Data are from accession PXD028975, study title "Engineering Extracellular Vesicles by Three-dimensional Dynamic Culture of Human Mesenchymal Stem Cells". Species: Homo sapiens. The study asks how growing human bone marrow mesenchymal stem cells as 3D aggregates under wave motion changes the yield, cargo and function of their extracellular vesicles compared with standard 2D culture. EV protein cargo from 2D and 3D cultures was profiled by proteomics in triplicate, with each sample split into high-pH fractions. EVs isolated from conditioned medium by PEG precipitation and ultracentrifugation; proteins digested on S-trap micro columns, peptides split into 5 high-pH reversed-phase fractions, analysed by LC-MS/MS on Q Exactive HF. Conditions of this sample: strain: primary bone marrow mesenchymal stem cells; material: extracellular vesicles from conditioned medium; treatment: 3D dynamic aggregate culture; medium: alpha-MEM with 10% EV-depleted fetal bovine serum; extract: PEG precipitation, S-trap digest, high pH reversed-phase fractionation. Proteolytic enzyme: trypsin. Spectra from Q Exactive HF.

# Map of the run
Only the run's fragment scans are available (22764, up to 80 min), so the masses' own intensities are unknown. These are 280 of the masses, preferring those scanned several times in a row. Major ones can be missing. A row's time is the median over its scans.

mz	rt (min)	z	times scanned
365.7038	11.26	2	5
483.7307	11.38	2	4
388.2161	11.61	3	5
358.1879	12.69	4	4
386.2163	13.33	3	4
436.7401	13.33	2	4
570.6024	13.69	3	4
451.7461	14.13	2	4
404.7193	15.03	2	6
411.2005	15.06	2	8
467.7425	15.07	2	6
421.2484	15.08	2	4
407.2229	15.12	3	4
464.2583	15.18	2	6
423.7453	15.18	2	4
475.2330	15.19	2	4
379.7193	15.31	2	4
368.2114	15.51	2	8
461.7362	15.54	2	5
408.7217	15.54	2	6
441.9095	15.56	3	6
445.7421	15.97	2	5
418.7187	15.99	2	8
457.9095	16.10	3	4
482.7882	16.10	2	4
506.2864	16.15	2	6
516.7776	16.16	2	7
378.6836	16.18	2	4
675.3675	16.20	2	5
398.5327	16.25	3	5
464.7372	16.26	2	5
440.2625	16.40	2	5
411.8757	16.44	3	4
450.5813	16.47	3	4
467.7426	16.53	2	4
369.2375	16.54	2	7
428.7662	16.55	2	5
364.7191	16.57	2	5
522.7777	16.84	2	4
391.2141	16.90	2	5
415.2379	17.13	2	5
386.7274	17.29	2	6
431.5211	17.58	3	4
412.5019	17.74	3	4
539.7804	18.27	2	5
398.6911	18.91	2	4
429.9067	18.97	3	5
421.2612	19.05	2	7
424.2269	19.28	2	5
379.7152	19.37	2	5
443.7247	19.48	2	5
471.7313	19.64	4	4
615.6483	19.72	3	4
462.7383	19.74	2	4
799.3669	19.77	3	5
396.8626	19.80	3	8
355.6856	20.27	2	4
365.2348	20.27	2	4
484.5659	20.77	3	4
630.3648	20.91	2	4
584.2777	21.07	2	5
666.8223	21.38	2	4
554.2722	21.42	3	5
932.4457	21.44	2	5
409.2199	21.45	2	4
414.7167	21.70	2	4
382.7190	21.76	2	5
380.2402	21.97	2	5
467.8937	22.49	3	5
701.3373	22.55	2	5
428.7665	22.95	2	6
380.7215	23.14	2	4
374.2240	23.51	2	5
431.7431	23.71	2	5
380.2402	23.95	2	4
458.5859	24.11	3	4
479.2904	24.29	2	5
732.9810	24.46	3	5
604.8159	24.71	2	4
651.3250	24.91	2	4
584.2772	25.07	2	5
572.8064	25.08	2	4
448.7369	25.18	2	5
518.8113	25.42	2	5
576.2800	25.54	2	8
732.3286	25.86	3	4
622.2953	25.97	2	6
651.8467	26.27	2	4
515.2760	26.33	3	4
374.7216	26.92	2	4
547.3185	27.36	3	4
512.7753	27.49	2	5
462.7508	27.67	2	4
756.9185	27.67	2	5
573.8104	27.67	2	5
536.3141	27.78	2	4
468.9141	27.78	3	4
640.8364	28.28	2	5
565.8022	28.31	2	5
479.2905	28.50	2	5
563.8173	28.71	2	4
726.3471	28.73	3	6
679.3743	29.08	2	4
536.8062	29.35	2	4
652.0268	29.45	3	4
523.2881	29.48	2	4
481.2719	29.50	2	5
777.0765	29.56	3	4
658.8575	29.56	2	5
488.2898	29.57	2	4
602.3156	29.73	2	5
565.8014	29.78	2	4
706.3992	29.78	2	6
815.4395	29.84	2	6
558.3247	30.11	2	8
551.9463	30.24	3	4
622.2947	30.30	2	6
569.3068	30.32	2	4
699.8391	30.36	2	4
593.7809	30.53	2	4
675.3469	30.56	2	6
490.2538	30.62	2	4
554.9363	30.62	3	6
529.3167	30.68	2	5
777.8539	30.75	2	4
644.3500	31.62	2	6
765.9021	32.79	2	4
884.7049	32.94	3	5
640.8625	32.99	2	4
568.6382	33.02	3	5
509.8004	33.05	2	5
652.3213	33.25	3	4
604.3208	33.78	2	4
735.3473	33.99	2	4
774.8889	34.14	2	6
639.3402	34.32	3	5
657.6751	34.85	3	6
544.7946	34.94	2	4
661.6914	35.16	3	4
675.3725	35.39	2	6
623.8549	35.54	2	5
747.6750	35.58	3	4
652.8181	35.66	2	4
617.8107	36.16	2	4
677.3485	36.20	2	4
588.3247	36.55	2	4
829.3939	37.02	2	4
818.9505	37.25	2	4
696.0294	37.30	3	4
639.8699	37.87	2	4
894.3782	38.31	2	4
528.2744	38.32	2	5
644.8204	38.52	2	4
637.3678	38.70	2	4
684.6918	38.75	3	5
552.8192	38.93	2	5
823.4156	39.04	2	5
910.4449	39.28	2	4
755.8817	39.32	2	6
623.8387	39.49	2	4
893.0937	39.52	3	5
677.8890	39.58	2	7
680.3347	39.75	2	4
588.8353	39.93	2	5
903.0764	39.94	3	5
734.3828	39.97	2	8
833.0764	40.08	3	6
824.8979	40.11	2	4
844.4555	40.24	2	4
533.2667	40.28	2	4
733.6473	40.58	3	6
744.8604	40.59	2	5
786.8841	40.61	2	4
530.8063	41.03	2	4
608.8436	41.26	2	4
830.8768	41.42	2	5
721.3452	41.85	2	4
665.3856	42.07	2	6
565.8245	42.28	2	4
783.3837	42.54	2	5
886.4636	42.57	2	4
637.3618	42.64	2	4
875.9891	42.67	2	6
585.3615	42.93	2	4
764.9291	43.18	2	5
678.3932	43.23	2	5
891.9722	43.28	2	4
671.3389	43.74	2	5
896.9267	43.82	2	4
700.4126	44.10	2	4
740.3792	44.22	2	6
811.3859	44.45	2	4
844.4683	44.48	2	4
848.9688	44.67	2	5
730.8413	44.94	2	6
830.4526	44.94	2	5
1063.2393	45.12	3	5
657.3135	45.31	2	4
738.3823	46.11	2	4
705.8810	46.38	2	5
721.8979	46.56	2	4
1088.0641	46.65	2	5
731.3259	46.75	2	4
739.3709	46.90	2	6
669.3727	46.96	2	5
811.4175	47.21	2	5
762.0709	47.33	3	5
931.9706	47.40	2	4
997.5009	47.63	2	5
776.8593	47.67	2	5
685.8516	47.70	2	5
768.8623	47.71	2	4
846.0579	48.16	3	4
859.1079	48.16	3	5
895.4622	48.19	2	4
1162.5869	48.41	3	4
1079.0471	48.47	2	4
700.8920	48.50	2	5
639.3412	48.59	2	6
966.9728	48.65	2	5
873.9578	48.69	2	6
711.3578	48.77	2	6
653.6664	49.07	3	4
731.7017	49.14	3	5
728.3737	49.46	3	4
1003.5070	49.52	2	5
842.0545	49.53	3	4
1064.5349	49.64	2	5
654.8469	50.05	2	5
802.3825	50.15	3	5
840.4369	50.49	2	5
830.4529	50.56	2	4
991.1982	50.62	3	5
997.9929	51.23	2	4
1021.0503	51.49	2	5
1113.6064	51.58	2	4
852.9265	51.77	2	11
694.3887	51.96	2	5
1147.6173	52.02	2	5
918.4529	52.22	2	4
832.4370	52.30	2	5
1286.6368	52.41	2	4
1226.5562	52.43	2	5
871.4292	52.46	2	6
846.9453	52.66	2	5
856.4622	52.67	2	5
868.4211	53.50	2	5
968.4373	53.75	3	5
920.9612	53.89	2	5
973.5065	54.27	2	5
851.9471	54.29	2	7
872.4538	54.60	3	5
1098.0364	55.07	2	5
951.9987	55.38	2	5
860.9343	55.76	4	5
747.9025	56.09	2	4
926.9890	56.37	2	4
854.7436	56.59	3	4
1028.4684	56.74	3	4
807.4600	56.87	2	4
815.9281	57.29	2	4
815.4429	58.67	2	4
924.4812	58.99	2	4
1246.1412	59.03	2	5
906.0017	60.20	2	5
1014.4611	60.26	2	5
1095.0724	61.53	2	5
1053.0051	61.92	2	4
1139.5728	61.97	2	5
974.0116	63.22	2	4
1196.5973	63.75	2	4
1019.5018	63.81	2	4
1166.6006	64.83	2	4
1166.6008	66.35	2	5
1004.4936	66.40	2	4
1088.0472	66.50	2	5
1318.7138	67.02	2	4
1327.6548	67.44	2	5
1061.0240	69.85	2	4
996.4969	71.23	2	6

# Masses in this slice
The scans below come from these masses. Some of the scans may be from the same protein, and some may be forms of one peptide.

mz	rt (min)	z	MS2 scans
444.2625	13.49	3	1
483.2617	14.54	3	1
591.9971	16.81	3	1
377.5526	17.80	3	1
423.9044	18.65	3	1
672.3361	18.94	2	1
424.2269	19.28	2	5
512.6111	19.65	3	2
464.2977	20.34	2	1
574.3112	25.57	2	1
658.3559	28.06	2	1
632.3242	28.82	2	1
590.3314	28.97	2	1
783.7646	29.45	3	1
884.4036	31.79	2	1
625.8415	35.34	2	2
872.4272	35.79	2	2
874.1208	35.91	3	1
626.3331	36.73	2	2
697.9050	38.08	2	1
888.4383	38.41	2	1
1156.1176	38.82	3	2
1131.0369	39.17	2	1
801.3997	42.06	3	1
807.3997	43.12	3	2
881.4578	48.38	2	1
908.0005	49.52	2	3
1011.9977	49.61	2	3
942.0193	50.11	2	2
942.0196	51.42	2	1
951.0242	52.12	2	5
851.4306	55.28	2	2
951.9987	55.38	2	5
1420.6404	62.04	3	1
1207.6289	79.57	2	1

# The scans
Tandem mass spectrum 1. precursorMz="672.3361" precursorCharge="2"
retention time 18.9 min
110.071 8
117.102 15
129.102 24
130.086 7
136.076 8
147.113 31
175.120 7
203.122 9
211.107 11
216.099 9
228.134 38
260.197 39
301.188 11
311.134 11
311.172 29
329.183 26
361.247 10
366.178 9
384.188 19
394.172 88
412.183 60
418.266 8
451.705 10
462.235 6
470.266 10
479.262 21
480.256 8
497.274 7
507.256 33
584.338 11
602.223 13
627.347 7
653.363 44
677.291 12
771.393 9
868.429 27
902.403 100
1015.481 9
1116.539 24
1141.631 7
Match: VQTLPQTC[+57.0215]DGPK 0.99
Protein: Alpha-2-macroglobulin (A2M, Q7SIH1, Bos taurus), a common contaminant
Peaks accounted for:
129.102 y1-H2O
130.086 y1-NH3
147.113 y1
211.107 b2-NH3
228.134 b2
301.188 y3
311.172 b3-H2O
329.183 b3
394.172 y7-H2O++
451.705 y8++
602.223 int PQTC[+57.0215]D
677.291 y6
902.403 y8
1015.481 y9
1116.539 y10

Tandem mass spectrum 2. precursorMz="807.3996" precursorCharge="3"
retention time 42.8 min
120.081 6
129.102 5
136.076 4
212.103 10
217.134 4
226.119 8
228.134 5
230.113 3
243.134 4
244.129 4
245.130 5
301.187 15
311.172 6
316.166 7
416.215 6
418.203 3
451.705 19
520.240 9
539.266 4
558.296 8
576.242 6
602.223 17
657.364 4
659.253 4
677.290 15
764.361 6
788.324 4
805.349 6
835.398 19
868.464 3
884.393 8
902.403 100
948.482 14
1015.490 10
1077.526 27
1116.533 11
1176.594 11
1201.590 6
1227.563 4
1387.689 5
Against scan 1, the neutral mass is about 1076.52 Da heavier. Shared peaks include scan 1's y3, y6, y8, y8++, y9 and y10.
Match: KDEFPFALEVQTLPQTC[+57.0215]DGPK 0.99
Protein: Alpha-2-macroglobulin (A2M, Q7SIH1, Bos taurus), a common contaminant
Peaks accounted for:
120.081 Imm-F
129.102 y1-H2O
212.103 int QT-H2O
217.134 int FP-CO
226.119 b2-H2O
228.134 int VQ
230.113 int QT
243.134 int LE
244.129 b2
245.130 int FP
301.187 y3
316.166 int PFA
416.215 y4
418.203 b7++
451.705 y8++
520.240 b4
539.266 b9++
558.296 int PFALE
576.242 y5
602.223 int PQTC[+57.0215]D
657.364 int PFALEV
677.290 y6
764.361 b6
788.324 y7-NH3
805.349 y7
835.398 b7
884.393 y8-H2O
902.403 y8
948.482 b8
1015.490 y9
1077.526 b9
1116.533 y10
1176.594 b10
1227.563 y11-NH3
1387.689 b12-H2O

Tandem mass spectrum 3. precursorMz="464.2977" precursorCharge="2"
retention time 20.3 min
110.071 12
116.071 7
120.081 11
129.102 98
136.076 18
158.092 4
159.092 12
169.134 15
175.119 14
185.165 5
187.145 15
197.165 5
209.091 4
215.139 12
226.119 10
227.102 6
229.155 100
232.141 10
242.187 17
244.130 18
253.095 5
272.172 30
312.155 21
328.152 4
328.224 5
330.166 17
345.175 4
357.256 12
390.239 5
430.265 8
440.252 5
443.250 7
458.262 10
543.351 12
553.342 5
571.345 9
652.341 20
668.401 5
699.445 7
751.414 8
Match: KDTIIKPL 0.98
Protein: Alpha-2-macroglobulin (A2M, Q7SIH1, Bos taurus), a common contaminant
Peaks accounted for:
226.119 b2-H2O
227.102 b2-NH3
229.155 y2
244.130 b2
312.155 int DTI-H2O
328.152 b3-NH3
328.224 int TII
330.166 int DTI
345.175 b3
390.239 b7-NH3++
430.265 a4
440.252 b4-H2O
443.250 int DTII
458.262 b4
543.351 a5
571.345 b5
699.445 b6

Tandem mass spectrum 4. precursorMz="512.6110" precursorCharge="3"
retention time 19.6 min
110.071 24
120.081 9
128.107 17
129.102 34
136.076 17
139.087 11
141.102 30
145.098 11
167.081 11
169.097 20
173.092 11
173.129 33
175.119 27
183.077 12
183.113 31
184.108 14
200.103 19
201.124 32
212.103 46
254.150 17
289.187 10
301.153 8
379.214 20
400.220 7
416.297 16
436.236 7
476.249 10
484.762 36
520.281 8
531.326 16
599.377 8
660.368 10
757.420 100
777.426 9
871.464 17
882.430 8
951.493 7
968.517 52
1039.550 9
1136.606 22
Match: VTAQPAPNPEDLKR 0.99
Protein: Alpha-2-macroglobulin (A2M, Q7SIH1, Bos taurus), a common contaminant
Peaks accounted for:
141.102 int PA-CO
145.098 int TA-CO
169.097 int PA
173.092 int TA
173.129 a2
175.119 y1
183.113 b2-H2O
184.108 int PN-CO
200.103 int AQ
201.124 b2
212.103 int PN
254.150 b3-H2O
301.153 int TAQ
379.214 y6++
400.220 b4
416.297 y3
436.236 y7++
476.249 y8-NH3++
484.762 y8++
520.281 y9++
531.326 y4
660.368 y5
757.420 y6
871.464 y7
951.493 y8-NH3
968.517 y8
1039.550 y9
1136.606 y10

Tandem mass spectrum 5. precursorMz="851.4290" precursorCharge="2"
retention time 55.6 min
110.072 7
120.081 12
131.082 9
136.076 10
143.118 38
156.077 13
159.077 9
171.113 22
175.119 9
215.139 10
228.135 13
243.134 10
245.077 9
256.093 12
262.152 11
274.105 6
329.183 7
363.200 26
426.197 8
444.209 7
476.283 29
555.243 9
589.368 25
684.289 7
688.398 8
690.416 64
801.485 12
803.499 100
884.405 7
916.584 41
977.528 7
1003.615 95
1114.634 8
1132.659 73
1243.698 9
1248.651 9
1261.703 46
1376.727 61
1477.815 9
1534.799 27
Match: APSAEVEMTAYVILAH 0.35; alternatively something else 0.65
Protein: Alpha-2-macroglobulin (A2M, Q7SIH1, Bos taurus), a common contaminant, if the peptide is right
Peaks accounted for:
110.072 Imm-H
136.076 Imm-Y
156.077 y1
228.135 a3

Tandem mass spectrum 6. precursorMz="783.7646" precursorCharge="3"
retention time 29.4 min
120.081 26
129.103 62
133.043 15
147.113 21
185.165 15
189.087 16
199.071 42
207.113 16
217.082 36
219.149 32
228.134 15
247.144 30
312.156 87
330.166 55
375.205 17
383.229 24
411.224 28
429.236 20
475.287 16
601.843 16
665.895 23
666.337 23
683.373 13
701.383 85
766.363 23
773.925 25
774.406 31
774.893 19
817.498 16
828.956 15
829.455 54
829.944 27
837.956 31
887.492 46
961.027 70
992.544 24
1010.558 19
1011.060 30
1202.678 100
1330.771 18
Match: ESLVFVQTDKPIYKPEQTVK 0.99
Protein: Alpha-2-macroglobulin (A2M, Q7SIH1, Bos taurus), a common contaminant
Peaks accounted for:
120.081 Imm-F
129.103 y1-H2O
147.113 y1
189.087 a2
199.071 b2-H2O
217.082 b2
219.149 int VF-CO
228.134 int VQ
247.144 int VF
312.156 b3-H2O
330.166 b3
375.205 int FVQ
411.224 b4-H2O
429.236 b4
475.287 y4
601.843 y10++
665.895 y11++
683.373 y6-H2O
701.383 y6
773.925 y13++
828.956 y14-H2O++
837.956 y14++
887.492 y15++
961.027 y16++
992.544 y8
1010.558 y17++
1011.060 y17++ 13C
1202.678 y10
1330.771 y11

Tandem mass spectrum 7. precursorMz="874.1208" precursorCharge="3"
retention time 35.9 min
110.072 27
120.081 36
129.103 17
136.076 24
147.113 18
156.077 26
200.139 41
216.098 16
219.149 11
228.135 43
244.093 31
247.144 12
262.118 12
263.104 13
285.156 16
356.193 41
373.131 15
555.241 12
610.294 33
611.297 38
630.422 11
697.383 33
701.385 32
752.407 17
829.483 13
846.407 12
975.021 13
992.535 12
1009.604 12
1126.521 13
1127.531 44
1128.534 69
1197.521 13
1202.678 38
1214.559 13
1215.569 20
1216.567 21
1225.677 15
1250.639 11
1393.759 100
Match: NEESLVFVQTDK[+27.9949]PIYKPEQTVK 0.20; alternatively NEESLVFVQT[+27.9949]DKPIYKPEQTVK 0.15; alternatively something else 0.65
The doubt is over which residue is modified.
Protein: Alpha-2-macroglobulin (A2M, Q7SIH1, Bos taurus), a common contaminant, if the peptide is right
Peaks accounted for (first sequence):
120.081 Imm-F
129.103 y1-H2O
136.076 Imm-Y
147.113 y1
216.098 a2
244.093 b2
373.131 b3
555.241 b5-H2O
701.385 y6
829.483 y7
975.021 y16++
992.535 y8
1202.678 y10

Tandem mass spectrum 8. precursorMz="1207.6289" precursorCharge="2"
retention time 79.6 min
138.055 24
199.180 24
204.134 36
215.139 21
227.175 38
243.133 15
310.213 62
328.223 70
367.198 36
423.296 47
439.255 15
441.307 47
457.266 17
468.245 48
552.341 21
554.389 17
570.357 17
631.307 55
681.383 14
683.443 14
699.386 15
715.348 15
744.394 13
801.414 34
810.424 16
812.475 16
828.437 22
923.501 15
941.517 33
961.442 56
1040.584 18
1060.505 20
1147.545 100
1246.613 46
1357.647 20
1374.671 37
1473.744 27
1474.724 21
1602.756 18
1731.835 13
Match: IITILEEEVQVSVC[+57.0215]GLYTYGK 0.99
Protein: Alpha-2-macroglobulin (A2M, Q7SIH1, Bos taurus), a common contaminant
Peaks accounted for:
199.180 a2
204.134 y2
215.139 int IT
227.175 b2
243.133 int LE
310.213 b3-H2O
328.223 b3
367.198 y3
423.296 b4-H2O
441.307 b4
457.266 int TILE
468.245 y4
554.389 b5
631.307 y5
744.394 y6
801.414 y7
812.475 b7
923.501 b8-H2O
941.517 b8
961.442 y8
1040.584 b9
1060.505 y9
1147.545 y10
1246.613 y11
1357.647 y12-NH3
1374.671 y12
1473.744 y13
1731.835 y15

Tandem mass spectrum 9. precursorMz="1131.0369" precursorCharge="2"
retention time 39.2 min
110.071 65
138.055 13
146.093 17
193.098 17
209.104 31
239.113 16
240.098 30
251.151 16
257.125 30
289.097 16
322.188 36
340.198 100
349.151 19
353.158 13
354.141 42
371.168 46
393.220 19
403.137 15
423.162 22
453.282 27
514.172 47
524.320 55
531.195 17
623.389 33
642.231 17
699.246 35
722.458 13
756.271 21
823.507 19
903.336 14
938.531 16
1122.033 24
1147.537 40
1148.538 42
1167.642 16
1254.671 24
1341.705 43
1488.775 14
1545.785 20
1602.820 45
Match: QQNC[+57.0215]QGGFSSTQDTVVALHAL 0.99
Protein: Alpha-2-macroglobulin (A2M, Q7SIH1, Bos taurus), a common contaminant
Peaks accounted for:
110.071 Imm-H
209.104 int HA
239.113 b2-H2O
240.098 b2-NH3
251.151 int LH
257.125 b2
289.097 int C[+57.0215]Q
322.188 y3-H2O
340.198 y3
349.151 int GGFS
353.158 b3-H2O
354.141 b3-NH3
371.168 b3
403.137 int QNC[+57.0215]
453.282 y4
514.172 b4-NH3
524.320 y5
531.195 b4
623.389 y6
642.231 b5-NH3
699.246 b6-NH3
722.458 y7
756.271 b7-NH3
823.507 y8
903.336 b8-NH3
938.531 y9
1122.033 p-H2O++
1167.642 y11
1254.671 y12
1341.705 y13
1488.775 y14
1545.785 y15
1602.820 y16

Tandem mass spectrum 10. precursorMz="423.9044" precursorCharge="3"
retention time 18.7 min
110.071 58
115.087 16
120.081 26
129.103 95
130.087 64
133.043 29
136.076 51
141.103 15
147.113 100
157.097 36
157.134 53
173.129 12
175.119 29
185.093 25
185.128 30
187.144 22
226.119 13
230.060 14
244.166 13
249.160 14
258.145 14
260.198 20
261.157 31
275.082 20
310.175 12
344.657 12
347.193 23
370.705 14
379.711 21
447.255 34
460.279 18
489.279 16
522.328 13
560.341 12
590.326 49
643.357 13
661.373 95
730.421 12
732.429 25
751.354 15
Match: T[-18.0106]QTVQAHYVLK 0.20; alternatively TQT[-18.0106]VQAHYVLK 0.20; alternatively something else 0.60
The doubt is over which residue is modified.
Protein: Alpha-2-macroglobulin (A2M, Q7SIH1, Bos taurus), a common contaminant, if the peptide is right
Peaks accounted for (first sequence):
110.071 Imm-H
129.103 y1-H2O
130.087 y1-NH3
136.076 Imm-Y
147.113 y1
260.198 y2
522.328 y4
730.421 y6

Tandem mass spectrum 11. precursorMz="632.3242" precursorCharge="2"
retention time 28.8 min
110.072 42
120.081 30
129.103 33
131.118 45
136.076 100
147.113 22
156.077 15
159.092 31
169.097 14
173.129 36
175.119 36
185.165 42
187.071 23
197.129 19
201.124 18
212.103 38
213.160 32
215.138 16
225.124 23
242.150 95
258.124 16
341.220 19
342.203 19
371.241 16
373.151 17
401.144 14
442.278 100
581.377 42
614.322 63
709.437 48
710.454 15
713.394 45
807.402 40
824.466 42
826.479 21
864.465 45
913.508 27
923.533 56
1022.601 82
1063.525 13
Match: TSPNPTVC[+57.0215]FLK 0.60; alternatively something else 0.40
Protein: Vitamin D-binding protein (GC, Q3MHN5, Bos taurus), a common contaminant, if the peptide is right
Peaks accounted for:
120.081 Imm-F
129.103 y1-H2O
147.113 y1
864.465 y7

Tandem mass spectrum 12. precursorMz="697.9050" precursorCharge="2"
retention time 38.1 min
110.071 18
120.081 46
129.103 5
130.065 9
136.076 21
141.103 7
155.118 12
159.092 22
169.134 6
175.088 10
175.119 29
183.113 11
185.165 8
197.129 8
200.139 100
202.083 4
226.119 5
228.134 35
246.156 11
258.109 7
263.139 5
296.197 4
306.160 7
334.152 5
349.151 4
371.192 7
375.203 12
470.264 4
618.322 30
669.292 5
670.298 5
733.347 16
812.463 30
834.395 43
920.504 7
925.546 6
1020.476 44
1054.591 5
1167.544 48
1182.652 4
Match: IVQELPQLLDAR 0.90
Protein: Neutral cholesterol ester hydrolase 1 (NCEH1, Q6PIU2)
Peaks accounted for:
175.119 y1
185.165 a2
246.156 y2
470.264 b4
812.463 y7
925.546 y8
1054.591 y9
1182.652 y10

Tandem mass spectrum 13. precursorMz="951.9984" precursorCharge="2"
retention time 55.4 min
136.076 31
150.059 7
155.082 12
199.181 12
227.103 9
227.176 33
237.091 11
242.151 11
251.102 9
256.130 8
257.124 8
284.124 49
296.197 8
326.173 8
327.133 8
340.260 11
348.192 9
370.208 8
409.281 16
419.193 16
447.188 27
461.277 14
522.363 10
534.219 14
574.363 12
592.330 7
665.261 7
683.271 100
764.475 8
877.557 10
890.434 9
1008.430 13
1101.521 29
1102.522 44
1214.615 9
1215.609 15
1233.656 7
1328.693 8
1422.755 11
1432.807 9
Match: LLLQQVSLPEVPGEYSM 0.90
Protein: Alpha-2-macroglobulin (A2M, Q7SIH1, Bos taurus), a common contaminant
Peaks accounted for:
136.076 Imm-Y
150.059 y1
199.181 a2
227.176 b2
237.091 y2
284.124 int PGE
326.173 int PEV
340.260 b3
370.208 int LQQ
447.188 int PGEY
534.219 int PGEYS
665.261 y6-H2O
683.271 y6
764.475 b7-H2O
877.557 b8-H2O
1008.430 y9

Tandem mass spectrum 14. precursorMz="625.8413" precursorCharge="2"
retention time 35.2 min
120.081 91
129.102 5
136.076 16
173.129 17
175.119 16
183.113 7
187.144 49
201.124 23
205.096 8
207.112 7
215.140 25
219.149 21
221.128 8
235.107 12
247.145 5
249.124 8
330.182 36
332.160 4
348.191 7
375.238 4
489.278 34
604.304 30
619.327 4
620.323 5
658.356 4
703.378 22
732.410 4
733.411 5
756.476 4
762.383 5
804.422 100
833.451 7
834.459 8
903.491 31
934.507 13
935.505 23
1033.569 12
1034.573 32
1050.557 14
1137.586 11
Match: LSFVTVDSNLR 0.99
Protein: Alpha-2-macroglobulin (A2M, Q7SIH1, Bos taurus), a common contaminant
Peaks accounted for:
120.081 Imm-F
173.129 a2
175.119 y1
183.113 b2-H2O
201.124 b2
207.112 int SF-CO
219.149 int FV-CO
235.107 int SF
247.145 int FV
330.182 b3-H2O
348.191 b3
489.278 y4
604.304 y5
703.378 y6
804.422 y7
903.491 y8
1050.557 y9
1137.586 y10

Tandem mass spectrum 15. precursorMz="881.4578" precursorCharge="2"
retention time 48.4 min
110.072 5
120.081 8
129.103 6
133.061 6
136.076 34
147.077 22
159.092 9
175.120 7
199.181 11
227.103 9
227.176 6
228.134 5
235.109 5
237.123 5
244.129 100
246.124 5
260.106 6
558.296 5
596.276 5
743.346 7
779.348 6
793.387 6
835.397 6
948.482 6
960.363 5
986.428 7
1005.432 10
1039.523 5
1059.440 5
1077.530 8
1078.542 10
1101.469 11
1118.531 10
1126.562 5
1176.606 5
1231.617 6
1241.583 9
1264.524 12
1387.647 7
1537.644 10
Against scan 2, this peptide measures about 658.28 Da lighter. Shared peaks include scan 2's b2, b7, b8, b9 and b10. Moved by the same mass: that scan's y7 to 147.077 (y1 here).
Match: KDEFPFALEVQTLPQ 0.90
Protein: Alpha-2-macroglobulin (A2M, Q7SIH1, Bos taurus), a common contaminant
Peaks accounted for:
120.081 Imm-F
147.077 y1
227.103 b2-NH3
244.129 b2
558.296 int PFALE
835.397 b7
948.482 b8
1077.530 b9
1078.542 b9 13C
1176.606 b10

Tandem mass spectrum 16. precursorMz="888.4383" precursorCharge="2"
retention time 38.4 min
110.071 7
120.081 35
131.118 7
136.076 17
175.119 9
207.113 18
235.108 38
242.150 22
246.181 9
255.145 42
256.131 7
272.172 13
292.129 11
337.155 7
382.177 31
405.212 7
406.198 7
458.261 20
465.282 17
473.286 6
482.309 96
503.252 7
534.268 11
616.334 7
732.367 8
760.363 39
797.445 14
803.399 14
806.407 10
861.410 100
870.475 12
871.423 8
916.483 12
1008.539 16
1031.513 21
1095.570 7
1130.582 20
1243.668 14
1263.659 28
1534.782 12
Match: AYFMPASPNPELPDVK 0.99
Protein: Vitamin D-binding protein (GC, Q3MHN5, Bos taurus), a common contaminant
Peaks accounted for:
120.081 Imm-F
136.076 Imm-Y
207.113 a2
235.108 b2
246.181 y2
256.131 int PAS
382.177 b3
458.261 y4
797.445 y7
1008.539 y9
1095.570 y10
1263.659 y12

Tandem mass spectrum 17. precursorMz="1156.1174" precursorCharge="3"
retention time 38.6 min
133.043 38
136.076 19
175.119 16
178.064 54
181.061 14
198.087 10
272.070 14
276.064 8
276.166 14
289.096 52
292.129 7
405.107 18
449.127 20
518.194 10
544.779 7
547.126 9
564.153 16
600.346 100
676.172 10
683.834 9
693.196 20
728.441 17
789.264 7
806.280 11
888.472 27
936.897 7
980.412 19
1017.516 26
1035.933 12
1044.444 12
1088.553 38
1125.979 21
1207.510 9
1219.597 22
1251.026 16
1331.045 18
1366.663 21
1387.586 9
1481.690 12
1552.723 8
Match: GASAATGIPLESDEDSNDNDNDIEN[+0.9840]ENC[+57.0215]M[+15.9949]HTN 0.15; alternatively GASAATGIPLESDEDSNDNDN[+0.9840]DIENENC[+57.0215]M[+15.9949]HTN 0.10; alternatively GASAATGIPLESDEDSNDNDNDIENEN[+0.9840]C[+57.0215]M[+15.9949]HTN 0.10; alternatively GASAATGIPLESDEDSNDN[+0.9840]DNDIENENC[+57.0215]M[+15.9949]HTN 0.05; alternatively something else 0.60
Protein: Ubiquitin carboxyl-terminal hydrolase 15 (USP15, Q9Y4E8), if the peptide is right
Peaks accounted for (first sequence):
133.043 Imm-C(cam)
198.087 b3-H2O
518.194 y4

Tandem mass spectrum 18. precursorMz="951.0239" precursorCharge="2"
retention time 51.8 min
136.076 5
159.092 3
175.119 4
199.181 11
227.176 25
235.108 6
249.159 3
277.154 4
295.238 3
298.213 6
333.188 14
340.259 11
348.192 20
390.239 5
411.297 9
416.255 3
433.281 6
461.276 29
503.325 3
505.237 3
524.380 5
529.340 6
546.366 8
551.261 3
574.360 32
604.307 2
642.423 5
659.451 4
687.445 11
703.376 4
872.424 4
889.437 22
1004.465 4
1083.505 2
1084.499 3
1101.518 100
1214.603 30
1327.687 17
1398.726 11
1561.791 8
Match: LLIYAILPDGEVVGDSAR 0.99
Protein: Alpha-2-macroglobulin (A2M, Q7SIH1, Bos taurus), a common contaminant
Peaks accounted for:
136.076 Imm-Y
175.119 y1
199.181 a2
227.176 b2
235.108 int YA
249.159 int IY-CO
277.154 int IY
298.213 int AIL
333.188 y3
340.259 b3
348.192 int IYA
390.239 int LIY
461.276 int LIYA
503.325 b4
505.237 y5
546.366 a5
551.261 y11++
574.360 b5
604.307 y6
659.451 a6
687.445 b6
703.376 y7
889.437 y9
1004.465 y10
1083.505 y11-H2O
1084.499 y11-NH3
1101.518 y11
1214.603 y12
1327.687 y13
1398.726 y14
1561.791 y15

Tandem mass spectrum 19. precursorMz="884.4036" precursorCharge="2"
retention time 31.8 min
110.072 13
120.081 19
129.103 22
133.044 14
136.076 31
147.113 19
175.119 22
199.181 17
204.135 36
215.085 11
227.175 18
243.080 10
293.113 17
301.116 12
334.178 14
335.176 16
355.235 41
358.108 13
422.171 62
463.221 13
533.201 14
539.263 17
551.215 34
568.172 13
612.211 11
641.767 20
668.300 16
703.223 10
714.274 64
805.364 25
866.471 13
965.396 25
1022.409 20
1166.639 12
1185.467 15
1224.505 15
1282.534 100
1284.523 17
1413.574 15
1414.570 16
Match: LLQMPYGC[+57.0215]GEQNMAR 0.99
Protein: Alpha-2-macroglobulin (A2M, Q7SIH1, Bos taurus), a common contaminant
Peaks accounted for:
133.044 Imm-C(cam)
136.076 Imm-Y
175.119 y1
199.181 a2
227.175 b2
355.235 b3
641.767 y11++
805.364 y7
965.396 y8
1022.409 y9
1282.534 y11
1413.574 y12
1414.570 y12 13C

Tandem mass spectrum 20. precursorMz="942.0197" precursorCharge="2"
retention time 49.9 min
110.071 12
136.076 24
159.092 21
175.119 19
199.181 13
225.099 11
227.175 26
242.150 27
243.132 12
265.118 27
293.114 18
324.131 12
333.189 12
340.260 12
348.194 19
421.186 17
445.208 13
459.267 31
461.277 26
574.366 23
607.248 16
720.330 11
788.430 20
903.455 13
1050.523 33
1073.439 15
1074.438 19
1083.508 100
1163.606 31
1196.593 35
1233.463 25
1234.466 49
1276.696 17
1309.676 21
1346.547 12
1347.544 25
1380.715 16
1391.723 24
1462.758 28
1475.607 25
Match: LLIYAILPD[-18.0106]GEVVGDSAR 0.15; alternatively LLIYAILPDGEVVGD[-18.0106]SAR 0.15; alternatively LLIYAILPDGE[-18.0106]VVGDSAR 0.05; alternatively something else 0.65
The doubt is over which residue is modified.
Protein: Alpha-2-macroglobulin (A2M, Q7SIH1, Bos taurus), a common contaminant, if the peptide is right
Peaks accounted for (first sequence):
136.076 Imm-Y
175.119 y1
199.181 a2
227.175 b2
333.189 y3
340.260 b3
348.194 int IYA
461.277 int LIYA
574.366 b5
1083.508 y11
1196.593 y12
1309.676 y13
1380.715 y14

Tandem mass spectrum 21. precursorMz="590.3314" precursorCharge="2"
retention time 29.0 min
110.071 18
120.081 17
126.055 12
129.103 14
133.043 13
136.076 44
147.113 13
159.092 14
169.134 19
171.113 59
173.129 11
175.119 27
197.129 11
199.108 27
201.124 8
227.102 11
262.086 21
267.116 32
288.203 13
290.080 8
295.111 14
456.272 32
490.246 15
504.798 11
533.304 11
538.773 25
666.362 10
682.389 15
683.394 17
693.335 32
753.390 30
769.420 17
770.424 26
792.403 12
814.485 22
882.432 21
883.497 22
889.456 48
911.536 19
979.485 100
Match: GNPPPVIAWTK 0.90
Protein: Peroxidasin homolog (PXDN, Q92626)
Peaks accounted for:
129.103 y1-H2O
147.113 y1
159.092 Imm-W
456.272 y8++
504.798 y9++
814.485 y7
911.536 y8

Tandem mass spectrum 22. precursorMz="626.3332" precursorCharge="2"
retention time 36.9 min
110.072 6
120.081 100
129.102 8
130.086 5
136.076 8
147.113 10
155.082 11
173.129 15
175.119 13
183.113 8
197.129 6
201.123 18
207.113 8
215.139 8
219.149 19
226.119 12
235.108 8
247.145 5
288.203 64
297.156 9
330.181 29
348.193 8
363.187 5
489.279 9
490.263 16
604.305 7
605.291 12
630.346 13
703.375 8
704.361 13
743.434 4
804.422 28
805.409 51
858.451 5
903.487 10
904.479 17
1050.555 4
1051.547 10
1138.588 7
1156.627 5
Relative to scan 14, this peptide measures about 0.98 Da heavier. The peaks in common include scan 14's b2, b3 and y1. Shifted by that mass: that scan's y4 to 490.263, y5 to 605.291, y6 to 704.361, y7 to 805.409, y8 to 904.479.
Match: LSFVTVDSN[+0.9840]LR 0.99
Protein: Alpha-2-macroglobulin (A2M, Q7SIH1, Bos taurus), a common contaminant
Peaks accounted for:
120.081 Imm-F
173.129 a2
175.119 y1
183.113 b2-H2O
201.123 b2
207.113 int SF-CO
219.149 int FV-CO
235.108 int SF
247.145 int FV
288.203 y2
330.181 b3-H2O
348.193 b3
490.263 y4
605.291 y5
704.361 y6
805.409 y7
904.479 y8
1051.547 y9
1138.588 y10

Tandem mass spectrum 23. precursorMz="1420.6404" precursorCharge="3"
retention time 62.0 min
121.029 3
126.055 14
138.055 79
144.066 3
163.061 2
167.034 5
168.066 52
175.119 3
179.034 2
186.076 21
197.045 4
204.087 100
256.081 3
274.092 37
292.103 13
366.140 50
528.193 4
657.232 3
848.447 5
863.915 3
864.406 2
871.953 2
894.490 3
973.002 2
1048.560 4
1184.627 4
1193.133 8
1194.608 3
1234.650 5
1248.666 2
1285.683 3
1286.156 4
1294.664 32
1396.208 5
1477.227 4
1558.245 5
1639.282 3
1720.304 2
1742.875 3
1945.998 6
Match: GC[+57.0215]LLLSHLN[+1872.6505]ETVTVSASLESVR isolated at M+2 0.90
Protein: Alpha-2-macroglobulin (A2M, Q7SIH1, Bos taurus), a common contaminant
Peaks accounted for:
138.055 ox HexNAc fragment
144.066 ox HexNAc fragment
168.066 ox HexNAc-2H2O
175.119 y1
186.076 ox HexNAc-H2O
204.087 ox HexNAc
274.092 ox NeuAc-H2O
292.103 ox NeuAc
366.140 ox HexHexNAc
528.193 ox Hex2HexNAc
657.232 ox HexHexNAcNeuAc
848.447 y8
894.490 b8
1048.560 y10
1193.133 Y0++
1248.666 y12
1294.664 Y1++
1396.208 Y2++
1477.227 Y3++
1558.245 Y4++
1639.282 Y5++

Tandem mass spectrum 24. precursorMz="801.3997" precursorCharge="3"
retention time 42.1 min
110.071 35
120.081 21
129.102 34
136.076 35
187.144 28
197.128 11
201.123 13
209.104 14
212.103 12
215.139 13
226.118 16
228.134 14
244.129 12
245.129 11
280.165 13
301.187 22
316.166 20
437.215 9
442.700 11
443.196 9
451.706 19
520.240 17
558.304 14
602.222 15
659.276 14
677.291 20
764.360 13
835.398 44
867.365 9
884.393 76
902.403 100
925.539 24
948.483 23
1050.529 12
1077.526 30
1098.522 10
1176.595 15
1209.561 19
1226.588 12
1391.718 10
Match: KDEFPFALEVQTLPQTC[+57.0215]D[-18.0106]GPK 0.45; alternatively KDEFPFALEVQTLPQT[-18.0106]C[+57.0215]DGPK 0.35; alternatively KDEFPFALEVQT[-18.0106]LPQTC[+57.0215]DGPK 0.10; alternatively something else 0.10
The doubt is over which residue is modified.
Protein: Alpha-2-macroglobulin (A2M, Q7SIH1, Bos taurus), a common contaminant
Peaks accounted for (first sequence):
120.081 Imm-F
129.102 y1-H2O
187.144 int TL-CO
197.128 int TL-H2O
215.139 int TL
226.118 b2-H2O
228.134 int VQ
244.129 b2
245.129 int FP
301.187 y3
316.166 int PFA
442.700 y8++
520.240 b4
659.276 y6
764.360 b6
835.398 b7
867.365 y8-NH3
884.393 y8
948.483 b8
1077.526 b9
1098.522 y10
1176.595 b10
1209.561 y11-NH3
1226.588 y11

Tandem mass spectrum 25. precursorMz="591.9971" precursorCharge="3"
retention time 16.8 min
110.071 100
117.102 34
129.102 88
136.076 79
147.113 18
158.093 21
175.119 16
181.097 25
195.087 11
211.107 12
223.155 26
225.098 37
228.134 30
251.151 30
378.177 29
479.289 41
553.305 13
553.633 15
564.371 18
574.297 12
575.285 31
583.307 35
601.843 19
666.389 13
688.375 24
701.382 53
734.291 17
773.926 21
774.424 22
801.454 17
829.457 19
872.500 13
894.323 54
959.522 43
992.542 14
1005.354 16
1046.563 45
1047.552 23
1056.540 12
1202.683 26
Against scan 6, this peptide measures about 575.30 Da lighter. Shared peaks include that scan's y1, y6, y8, y10, y10++ and y13++.
Match: VQTDKPIYKPEQTVK 0.90
Protein: Alpha-2-macroglobulin (A2M, Q7SIH1, Bos taurus), a common contaminant
Peaks accounted for:
129.102 y1-H2O
136.076 Imm-Y
147.113 y1
211.107 b2-NH3
228.134 b2
601.843 y10++
701.382 y6
773.926 y13++
774.424 y13++ 13C
992.542 y8
1202.683 y10

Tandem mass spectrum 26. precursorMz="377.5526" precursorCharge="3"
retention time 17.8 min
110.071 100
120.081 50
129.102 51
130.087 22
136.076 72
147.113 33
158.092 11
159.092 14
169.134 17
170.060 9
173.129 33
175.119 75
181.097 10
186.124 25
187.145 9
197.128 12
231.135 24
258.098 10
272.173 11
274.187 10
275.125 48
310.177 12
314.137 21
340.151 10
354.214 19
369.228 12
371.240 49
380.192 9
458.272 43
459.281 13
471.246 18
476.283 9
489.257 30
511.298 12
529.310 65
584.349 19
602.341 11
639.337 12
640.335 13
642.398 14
Match: HHTLLASPVR 0.99
Protein: Alpha-2-macroglobulin (A2M, Q7SIH1, Bos taurus), a common contaminant
Peaks accounted for:
110.071 Imm-H
158.092 y1-NH3
169.134 int PV-CO
175.119 y1
186.124 y3++
197.128 int PV
274.187 y2
275.125 b2
354.214 y3-NH3
371.240 y3
458.272 y4
471.246 b4-H2O
489.257 b4
511.298 y5-H2O
529.310 y5
602.341 b5
642.398 y6

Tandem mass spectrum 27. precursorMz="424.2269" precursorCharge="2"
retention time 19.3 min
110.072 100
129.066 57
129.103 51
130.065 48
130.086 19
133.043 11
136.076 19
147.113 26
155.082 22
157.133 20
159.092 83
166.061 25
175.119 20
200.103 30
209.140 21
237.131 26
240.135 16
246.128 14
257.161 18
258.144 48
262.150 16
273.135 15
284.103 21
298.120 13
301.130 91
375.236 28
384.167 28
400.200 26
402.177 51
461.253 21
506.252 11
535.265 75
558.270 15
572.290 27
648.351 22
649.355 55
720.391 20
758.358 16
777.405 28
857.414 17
Match: AGALC[+57.0215]LSR 0.99
Protein: Alpha-2-macroglobulin (A2M, Q7SIH1, Bos taurus), a common contaminant
Peaks accounted for:
129.066 b2
133.043 Imm-C(cam)
175.119 y1
200.103 b3
262.150 y2
375.236 y3
535.265 y4
648.351 y5

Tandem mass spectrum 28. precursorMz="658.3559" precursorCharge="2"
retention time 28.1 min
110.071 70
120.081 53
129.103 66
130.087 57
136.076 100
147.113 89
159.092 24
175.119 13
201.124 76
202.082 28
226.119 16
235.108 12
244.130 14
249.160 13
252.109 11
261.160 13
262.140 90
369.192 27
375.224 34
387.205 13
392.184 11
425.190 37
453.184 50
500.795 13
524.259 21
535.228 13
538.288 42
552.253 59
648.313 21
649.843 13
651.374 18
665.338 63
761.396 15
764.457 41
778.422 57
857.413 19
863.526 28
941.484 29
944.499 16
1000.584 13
Match: SNNHVLIYLDK 0.99
Protein: Alpha-2-macroglobulin (A2M, Q7SIH1, Bos taurus), a common contaminant
Peaks accounted for:
110.071 Imm-H
129.103 y1-H2O
130.087 y1-NH3
136.076 Imm-Y
147.113 y1
202.082 b2
244.130 y2-H2O
252.109 int NH
262.140 y2
375.224 y3
392.184 int YLD
425.190 a4
453.184 b4
500.795 y8++
524.259 a5
535.228 b5-NH3
538.288 y4
552.253 b5
648.313 b6-NH3
649.843 p-NH3++
651.374 y5
665.338 b6
761.396 b7-NH3
764.457 y6
778.422 b7
863.526 y7
941.484 b8
1000.584 y8

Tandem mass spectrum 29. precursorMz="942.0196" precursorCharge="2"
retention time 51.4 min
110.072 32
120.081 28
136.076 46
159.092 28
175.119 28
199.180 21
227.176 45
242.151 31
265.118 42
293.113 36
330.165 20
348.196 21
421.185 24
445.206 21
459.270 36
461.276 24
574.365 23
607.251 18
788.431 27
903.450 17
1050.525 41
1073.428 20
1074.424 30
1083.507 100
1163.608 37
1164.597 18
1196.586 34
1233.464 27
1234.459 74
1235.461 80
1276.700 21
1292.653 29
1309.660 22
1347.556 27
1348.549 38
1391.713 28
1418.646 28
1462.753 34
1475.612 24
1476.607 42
Match: LLIYAILPD[-18.0106]GEVVGDSAR 0.15; alternatively LLIYAILPDGEVVGD[-18.0106]SAR 0.15; alternatively LLIYAILPDGE[-18.0106]VVGDSAR 0.05; alternatively something else 0.65
The doubt is over which residue is modified.
Protein: Alpha-2-macroglobulin (A2M, Q7SIH1, Bos taurus), a common contaminant, if the peptide is right
Peaks accounted for (first sequence):
136.076 Imm-Y
175.119 y1
199.180 a2
227.176 b2
461.276 int LIYA
574.365 b5
1083.507 y11
1196.586 y12
1292.653 y13-NH3
1309.660 y13

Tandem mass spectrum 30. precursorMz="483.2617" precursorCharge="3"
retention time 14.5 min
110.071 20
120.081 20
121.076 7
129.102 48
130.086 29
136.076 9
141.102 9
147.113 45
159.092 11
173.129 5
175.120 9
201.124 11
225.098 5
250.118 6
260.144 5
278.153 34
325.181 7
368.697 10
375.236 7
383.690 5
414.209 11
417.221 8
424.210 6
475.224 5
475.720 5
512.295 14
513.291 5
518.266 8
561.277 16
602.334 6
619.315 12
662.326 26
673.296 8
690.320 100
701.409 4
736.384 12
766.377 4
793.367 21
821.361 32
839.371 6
Match: NYKPVVQTTGNAR 0.85; alternatively something else 0.15
Protein: Neutral cholesterol ester hydrolase 1 (NCEH1, Q6PIU2)
Peaks accounted for:
136.076 Imm-Y
175.120 y1
250.118 a2
417.221 y4
518.266 y5
602.334 b5
619.315 y6
701.409 b6

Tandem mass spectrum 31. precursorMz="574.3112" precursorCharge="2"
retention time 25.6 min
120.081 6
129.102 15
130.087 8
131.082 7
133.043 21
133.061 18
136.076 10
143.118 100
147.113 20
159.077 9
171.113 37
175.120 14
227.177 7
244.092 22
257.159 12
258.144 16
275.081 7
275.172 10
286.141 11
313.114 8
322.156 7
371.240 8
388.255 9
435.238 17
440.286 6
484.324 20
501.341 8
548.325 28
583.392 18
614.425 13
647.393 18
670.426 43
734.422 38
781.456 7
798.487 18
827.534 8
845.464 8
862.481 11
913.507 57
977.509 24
Match: AVDQSVLLM[+15.9949]R 0.99
Protein: Alpha-2-macroglobulin (A2M, Q7SIH1, Bos taurus), a common contaminant
Peaks accounted for:
143.118 a2
171.113 b2
175.120 y1
227.177 int LL
244.092 int DQ
258.144 a3
286.141 b3
322.156 y2
371.240 y3-CH4SO
435.238 y3
484.324 y4-CH4SO
548.325 y4
583.392 y5-CH4SO
647.393 y5
670.426 y6-CH4SO
734.422 y6
798.487 y7-CH4SO
845.464 y7-NH3
862.481 y7
913.507 y8-CH4SO
977.509 y8

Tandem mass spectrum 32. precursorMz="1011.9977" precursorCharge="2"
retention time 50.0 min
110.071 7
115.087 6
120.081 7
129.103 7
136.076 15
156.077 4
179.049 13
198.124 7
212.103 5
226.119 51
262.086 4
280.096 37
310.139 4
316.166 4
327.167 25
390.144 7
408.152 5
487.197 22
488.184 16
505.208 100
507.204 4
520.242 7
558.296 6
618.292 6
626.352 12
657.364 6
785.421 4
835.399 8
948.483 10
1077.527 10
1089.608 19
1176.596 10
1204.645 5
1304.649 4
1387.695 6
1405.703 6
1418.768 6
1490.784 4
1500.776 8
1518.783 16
Against scan 15, the neutral mass is about 261.08 Da heavier. Shared peaks include scan 15's b7, b8, b9 and b10. Moved by the same mass: that scan's y1 to 408.152 (y3 here).
Match: KDEFPFALEVQTLPQTC[+57.0215] 0.99
Protein: Alpha-2-macroglobulin (A2M, Q7SIH1, Bos taurus), a common contaminant
Peaks accounted for:
120.081 Imm-F
179.049 y1
226.119 b2-H2O
262.086 y2-H2O
280.096 y2
316.166 int PFA
327.167 int PQT
390.144 y3-H2O
408.152 y3
487.197 y4-H2O
488.184 y4-NH3
505.208 y4
520.242 b4
558.296 int PFALE
618.292 y5
657.364 int PFALEV
835.399 b7
948.483 b8
1077.527 b9
1176.596 b10
1304.649 b11
1387.695 b12-H2O
1405.703 b12
1490.784 a13
1500.776 b13-H2O
1518.783 b13

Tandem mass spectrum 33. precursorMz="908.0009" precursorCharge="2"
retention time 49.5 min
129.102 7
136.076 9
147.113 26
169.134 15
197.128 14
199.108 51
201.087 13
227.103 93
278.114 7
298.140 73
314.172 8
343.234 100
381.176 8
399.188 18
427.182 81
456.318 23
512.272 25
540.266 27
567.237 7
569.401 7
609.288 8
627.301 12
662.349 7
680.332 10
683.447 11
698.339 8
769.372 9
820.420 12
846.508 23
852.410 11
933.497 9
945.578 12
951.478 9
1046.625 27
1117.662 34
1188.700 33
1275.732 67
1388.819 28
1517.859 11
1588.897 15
Match: PEAELSAATVYNLLPVK 0.99
Protein: Alpha-2-macroglobulin (A2M, Q7SIH1, Bos taurus), a common contaminant
Peaks accounted for:
129.102 y1-H2O
136.076 Imm-Y
147.113 y1
169.134 int PV-CO
197.128 int PV
199.108 a2
201.087 int EA
227.103 b2
278.114 int YN
298.140 b3
314.172 int AEL
343.234 y3
399.188 a4
427.182 b4
456.318 y4
512.272 a5
540.266 b5
569.401 y5
609.288 b6-H2O
627.301 b6
680.332 b7-H2O
683.447 y6
698.339 b7
769.372 b8
846.508 y7
852.410 b9-H2O
945.578 y8
951.478 b10-H2O
1046.625 y9
1117.662 y10
1188.700 y11
1275.732 y12
1388.819 y13
1517.859 y14
1588.897 y15

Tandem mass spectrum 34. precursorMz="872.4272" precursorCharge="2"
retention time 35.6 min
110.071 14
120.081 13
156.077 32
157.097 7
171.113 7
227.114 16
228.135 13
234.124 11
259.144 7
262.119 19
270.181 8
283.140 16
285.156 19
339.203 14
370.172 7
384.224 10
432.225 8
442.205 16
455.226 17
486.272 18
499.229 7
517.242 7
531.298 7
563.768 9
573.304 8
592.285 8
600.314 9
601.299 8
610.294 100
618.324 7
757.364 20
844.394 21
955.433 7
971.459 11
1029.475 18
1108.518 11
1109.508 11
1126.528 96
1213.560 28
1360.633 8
Match: VGLNFSPGQSFPASQAH 0.99
Protein: Alpha-2-macroglobulin (A2M, Q7SIH1, Bos taurus), a common contaminant
Peaks accounted for:
110.071 Imm-H
120.081 Imm-F
156.077 y1
157.097 b2
171.113 int GL
227.114 y2
228.135 int LN
234.124 int NF-CO
262.119 int NF
270.181 b3
283.140 int PGQ
285.156 int GLN
370.172 int SPGQ
384.224 b4
432.225 int GLNF
442.205 y4
455.226 int PASQA
517.242 int PGQSF
531.298 b5
563.768 y11++
592.285 y6-H2O
600.314 b6-H2O
601.299 b6-NH3
610.294 y6
618.324 b6
757.364 y7
844.394 y8
955.433 y9-NH3
1029.475 y10
1108.518 y11-H2O
1109.508 y11-NH3
1126.528 y11
1213.560 y12
1360.633 y13

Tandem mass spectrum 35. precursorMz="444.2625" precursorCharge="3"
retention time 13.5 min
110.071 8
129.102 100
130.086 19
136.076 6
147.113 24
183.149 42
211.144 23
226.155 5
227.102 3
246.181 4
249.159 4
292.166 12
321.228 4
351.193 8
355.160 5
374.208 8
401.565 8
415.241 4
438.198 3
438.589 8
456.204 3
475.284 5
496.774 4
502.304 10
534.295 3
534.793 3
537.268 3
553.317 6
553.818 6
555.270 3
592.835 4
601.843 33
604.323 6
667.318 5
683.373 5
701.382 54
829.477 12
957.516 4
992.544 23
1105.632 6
Against scan 25, the neutral mass is about 443.20 Da lighter. Recurring here: that scan's y1, y6, y8 and y10++.
Match: KPIYKPEQTVK 0.99
Protein: Alpha-2-macroglobulin (A2M, Q7SIH1, Bos taurus), a common contaminant
Peaks accounted for:
129.102 y1-H2O
130.086 y1-NH3
136.076 Imm-Y
147.113 y1
183.149 int PI-CO
211.144 int PI
226.155 b2
227.102 int PE
246.181 y2
292.166 int YK
321.228 b3-H2O
351.193 y6++
355.160 int PEQ
374.208 int PIY
401.565 y10+++
415.241 y7++
438.589 p-NH3+++
475.284 y4
496.774 y8++
502.304 b4
534.295 b9-H2O++
534.793 b9-NH3++
553.317 y9++
553.818 y9++ 13C
592.835 b10++
601.843 y10++
604.323 y5
683.373 y6-H2O
701.382 y6
829.477 y7
992.544 y8
1105.632 y9

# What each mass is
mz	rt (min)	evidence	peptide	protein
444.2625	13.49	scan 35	KPIYKPEQTVK	A2M of Bos taurus, a contaminant
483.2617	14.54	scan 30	NYKPVVQTTGNAR	NCEH1
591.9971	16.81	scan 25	VQTDKPIYKPEQTVK	A2M of Bos taurus, a contaminant
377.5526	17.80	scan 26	HHTLLASPVR	A2M of Bos taurus, a contaminant
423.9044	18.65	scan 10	T[-18.0106]QTVQAHYVLK (only a guess)	A2M of Bos taurus, a contaminant, if the peptide is right
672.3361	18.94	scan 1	VQTLPQTC[+57.0215]DGPK	A2M of Bos taurus, a contaminant
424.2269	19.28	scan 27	AGALC[+57.0215]LSR	A2M of Bos taurus, a contaminant
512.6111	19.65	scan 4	VTAQPAPNPEDLKR	A2M of Bos taurus, a contaminant
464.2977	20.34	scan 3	KDTIIKPL	A2M of Bos taurus, a contaminant
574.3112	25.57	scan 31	AVDQSVLLM[+15.9949]R	A2M of Bos taurus, a contaminant
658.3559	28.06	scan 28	SNNHVLIYLDK	A2M of Bos taurus, a contaminant
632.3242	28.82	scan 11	TSPNPTVC[+57.0215]FLK (uncertain)	GC of Bos taurus, a contaminant, if the peptide is right
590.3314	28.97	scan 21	GNPPPVIAWTK	PXDN
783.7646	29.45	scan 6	ESLVFVQTDKPIYKPEQTVK	A2M of Bos taurus, a contaminant
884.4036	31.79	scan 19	LLQMPYGC[+57.0215]GEQNMAR	A2M of Bos taurus, a contaminant
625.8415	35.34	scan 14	LSFVTVDSNLR	A2M of Bos taurus, a contaminant
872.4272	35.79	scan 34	VGLNFSPGQSFPASQAH	A2M of Bos taurus, a contaminant
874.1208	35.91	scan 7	NEESLVFVQTDK[+27.9949]PIYKPEQTVK (only a guess)	A2M of Bos taurus, a contaminant, if the peptide is right
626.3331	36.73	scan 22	LSFVTVDSN[+0.9840]LR	A2M of Bos taurus, a contaminant
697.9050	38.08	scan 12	IVQELPQLLDAR	NCEH1
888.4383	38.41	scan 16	AYFMPASPNPELPDVK	GC of Bos taurus, a contaminant
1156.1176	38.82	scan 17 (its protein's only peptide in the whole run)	GASAATGIPLESDEDSNDNDNDIEN[+0.9840]ENC[+57.0215]M[+15.9949]HTN (only a guess)	USP15, if the peptide is right (rests on one peptide)
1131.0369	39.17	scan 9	QQNC[+57.0215]QGGFSSTQDTVVALHAL	A2M of Bos taurus, a contaminant
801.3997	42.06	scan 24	KDEFPFALEVQTLPQTC[+57.0215]D[-18.0106]GPK (site uncertain)	A2M of Bos taurus, a contaminant
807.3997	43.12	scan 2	KDEFPFALEVQTLPQTC[+57.0215]DGPK	A2M of Bos taurus, a contaminant
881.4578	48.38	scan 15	KDEFPFALEVQTLPQ	A2M of Bos taurus, a contaminant
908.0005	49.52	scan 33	PEAELSAATVYNLLPVK	A2M of Bos taurus, a contaminant
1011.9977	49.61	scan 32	KDEFPFALEVQTLPQTC[+57.0215]	A2M of Bos taurus, a contaminant
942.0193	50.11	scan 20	LLIYAILPD[-18.0106]GEVVGDSAR (only a guess)	A2M of Bos taurus, a contaminant, if the peptide is right
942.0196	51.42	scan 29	LLIYAILPD[-18.0106]GEVVGDSAR (only a guess)	A2M of Bos taurus, a contaminant, if the peptide is right
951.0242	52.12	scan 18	LLIYAILPDGEVVGDSAR	A2M of Bos taurus, a contaminant
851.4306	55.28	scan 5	APSAEVEMTAYVILAH (only a guess)	A2M of Bos taurus, a contaminant, if the peptide is right
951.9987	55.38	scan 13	LLLQQVSLPEVPGEYSM	A2M of Bos taurus, a contaminant
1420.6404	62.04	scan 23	GC[+57.0215]LLLSHLN[+1872.6505]ETVTVSASLESVR isolated at M+2	A2M of Bos taurus, a contaminant
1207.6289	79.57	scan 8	IITILEEEVQVSVC[+57.0215]GLYTYGK	A2M of Bos taurus, a contaminant

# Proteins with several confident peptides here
- Scans 1, 2, 3, 4, 6, 8, 9, 13, 14, 15, 18, 19, 22, 23, 24, 25, 26, 27, 28, 31, 32, 33, 34 and 35: 22 peptides of Alpha-2-macroglobulin (A2M, Q7SIH1, Bos taurus), a common contaminant. These scans cover residues 47-68, 126-145, 238-258, 350-360, 540-557, 568-584, 599-625, 701-710, 769-776, 897-904, 1002-1016, 1254-1267, 1278-1298, 1335-1351, 1373-1393 and 1447-1457 of its 1510 residues. Scans 5, 7, 10, 20 and 29 may belong here too.
- Scans 12 and 30: 2 peptides of Neutral cholesterol ester hydrolase 1 (NCEH1, Q6PIU2). These scans cover residues 299-323 of its 408 residues.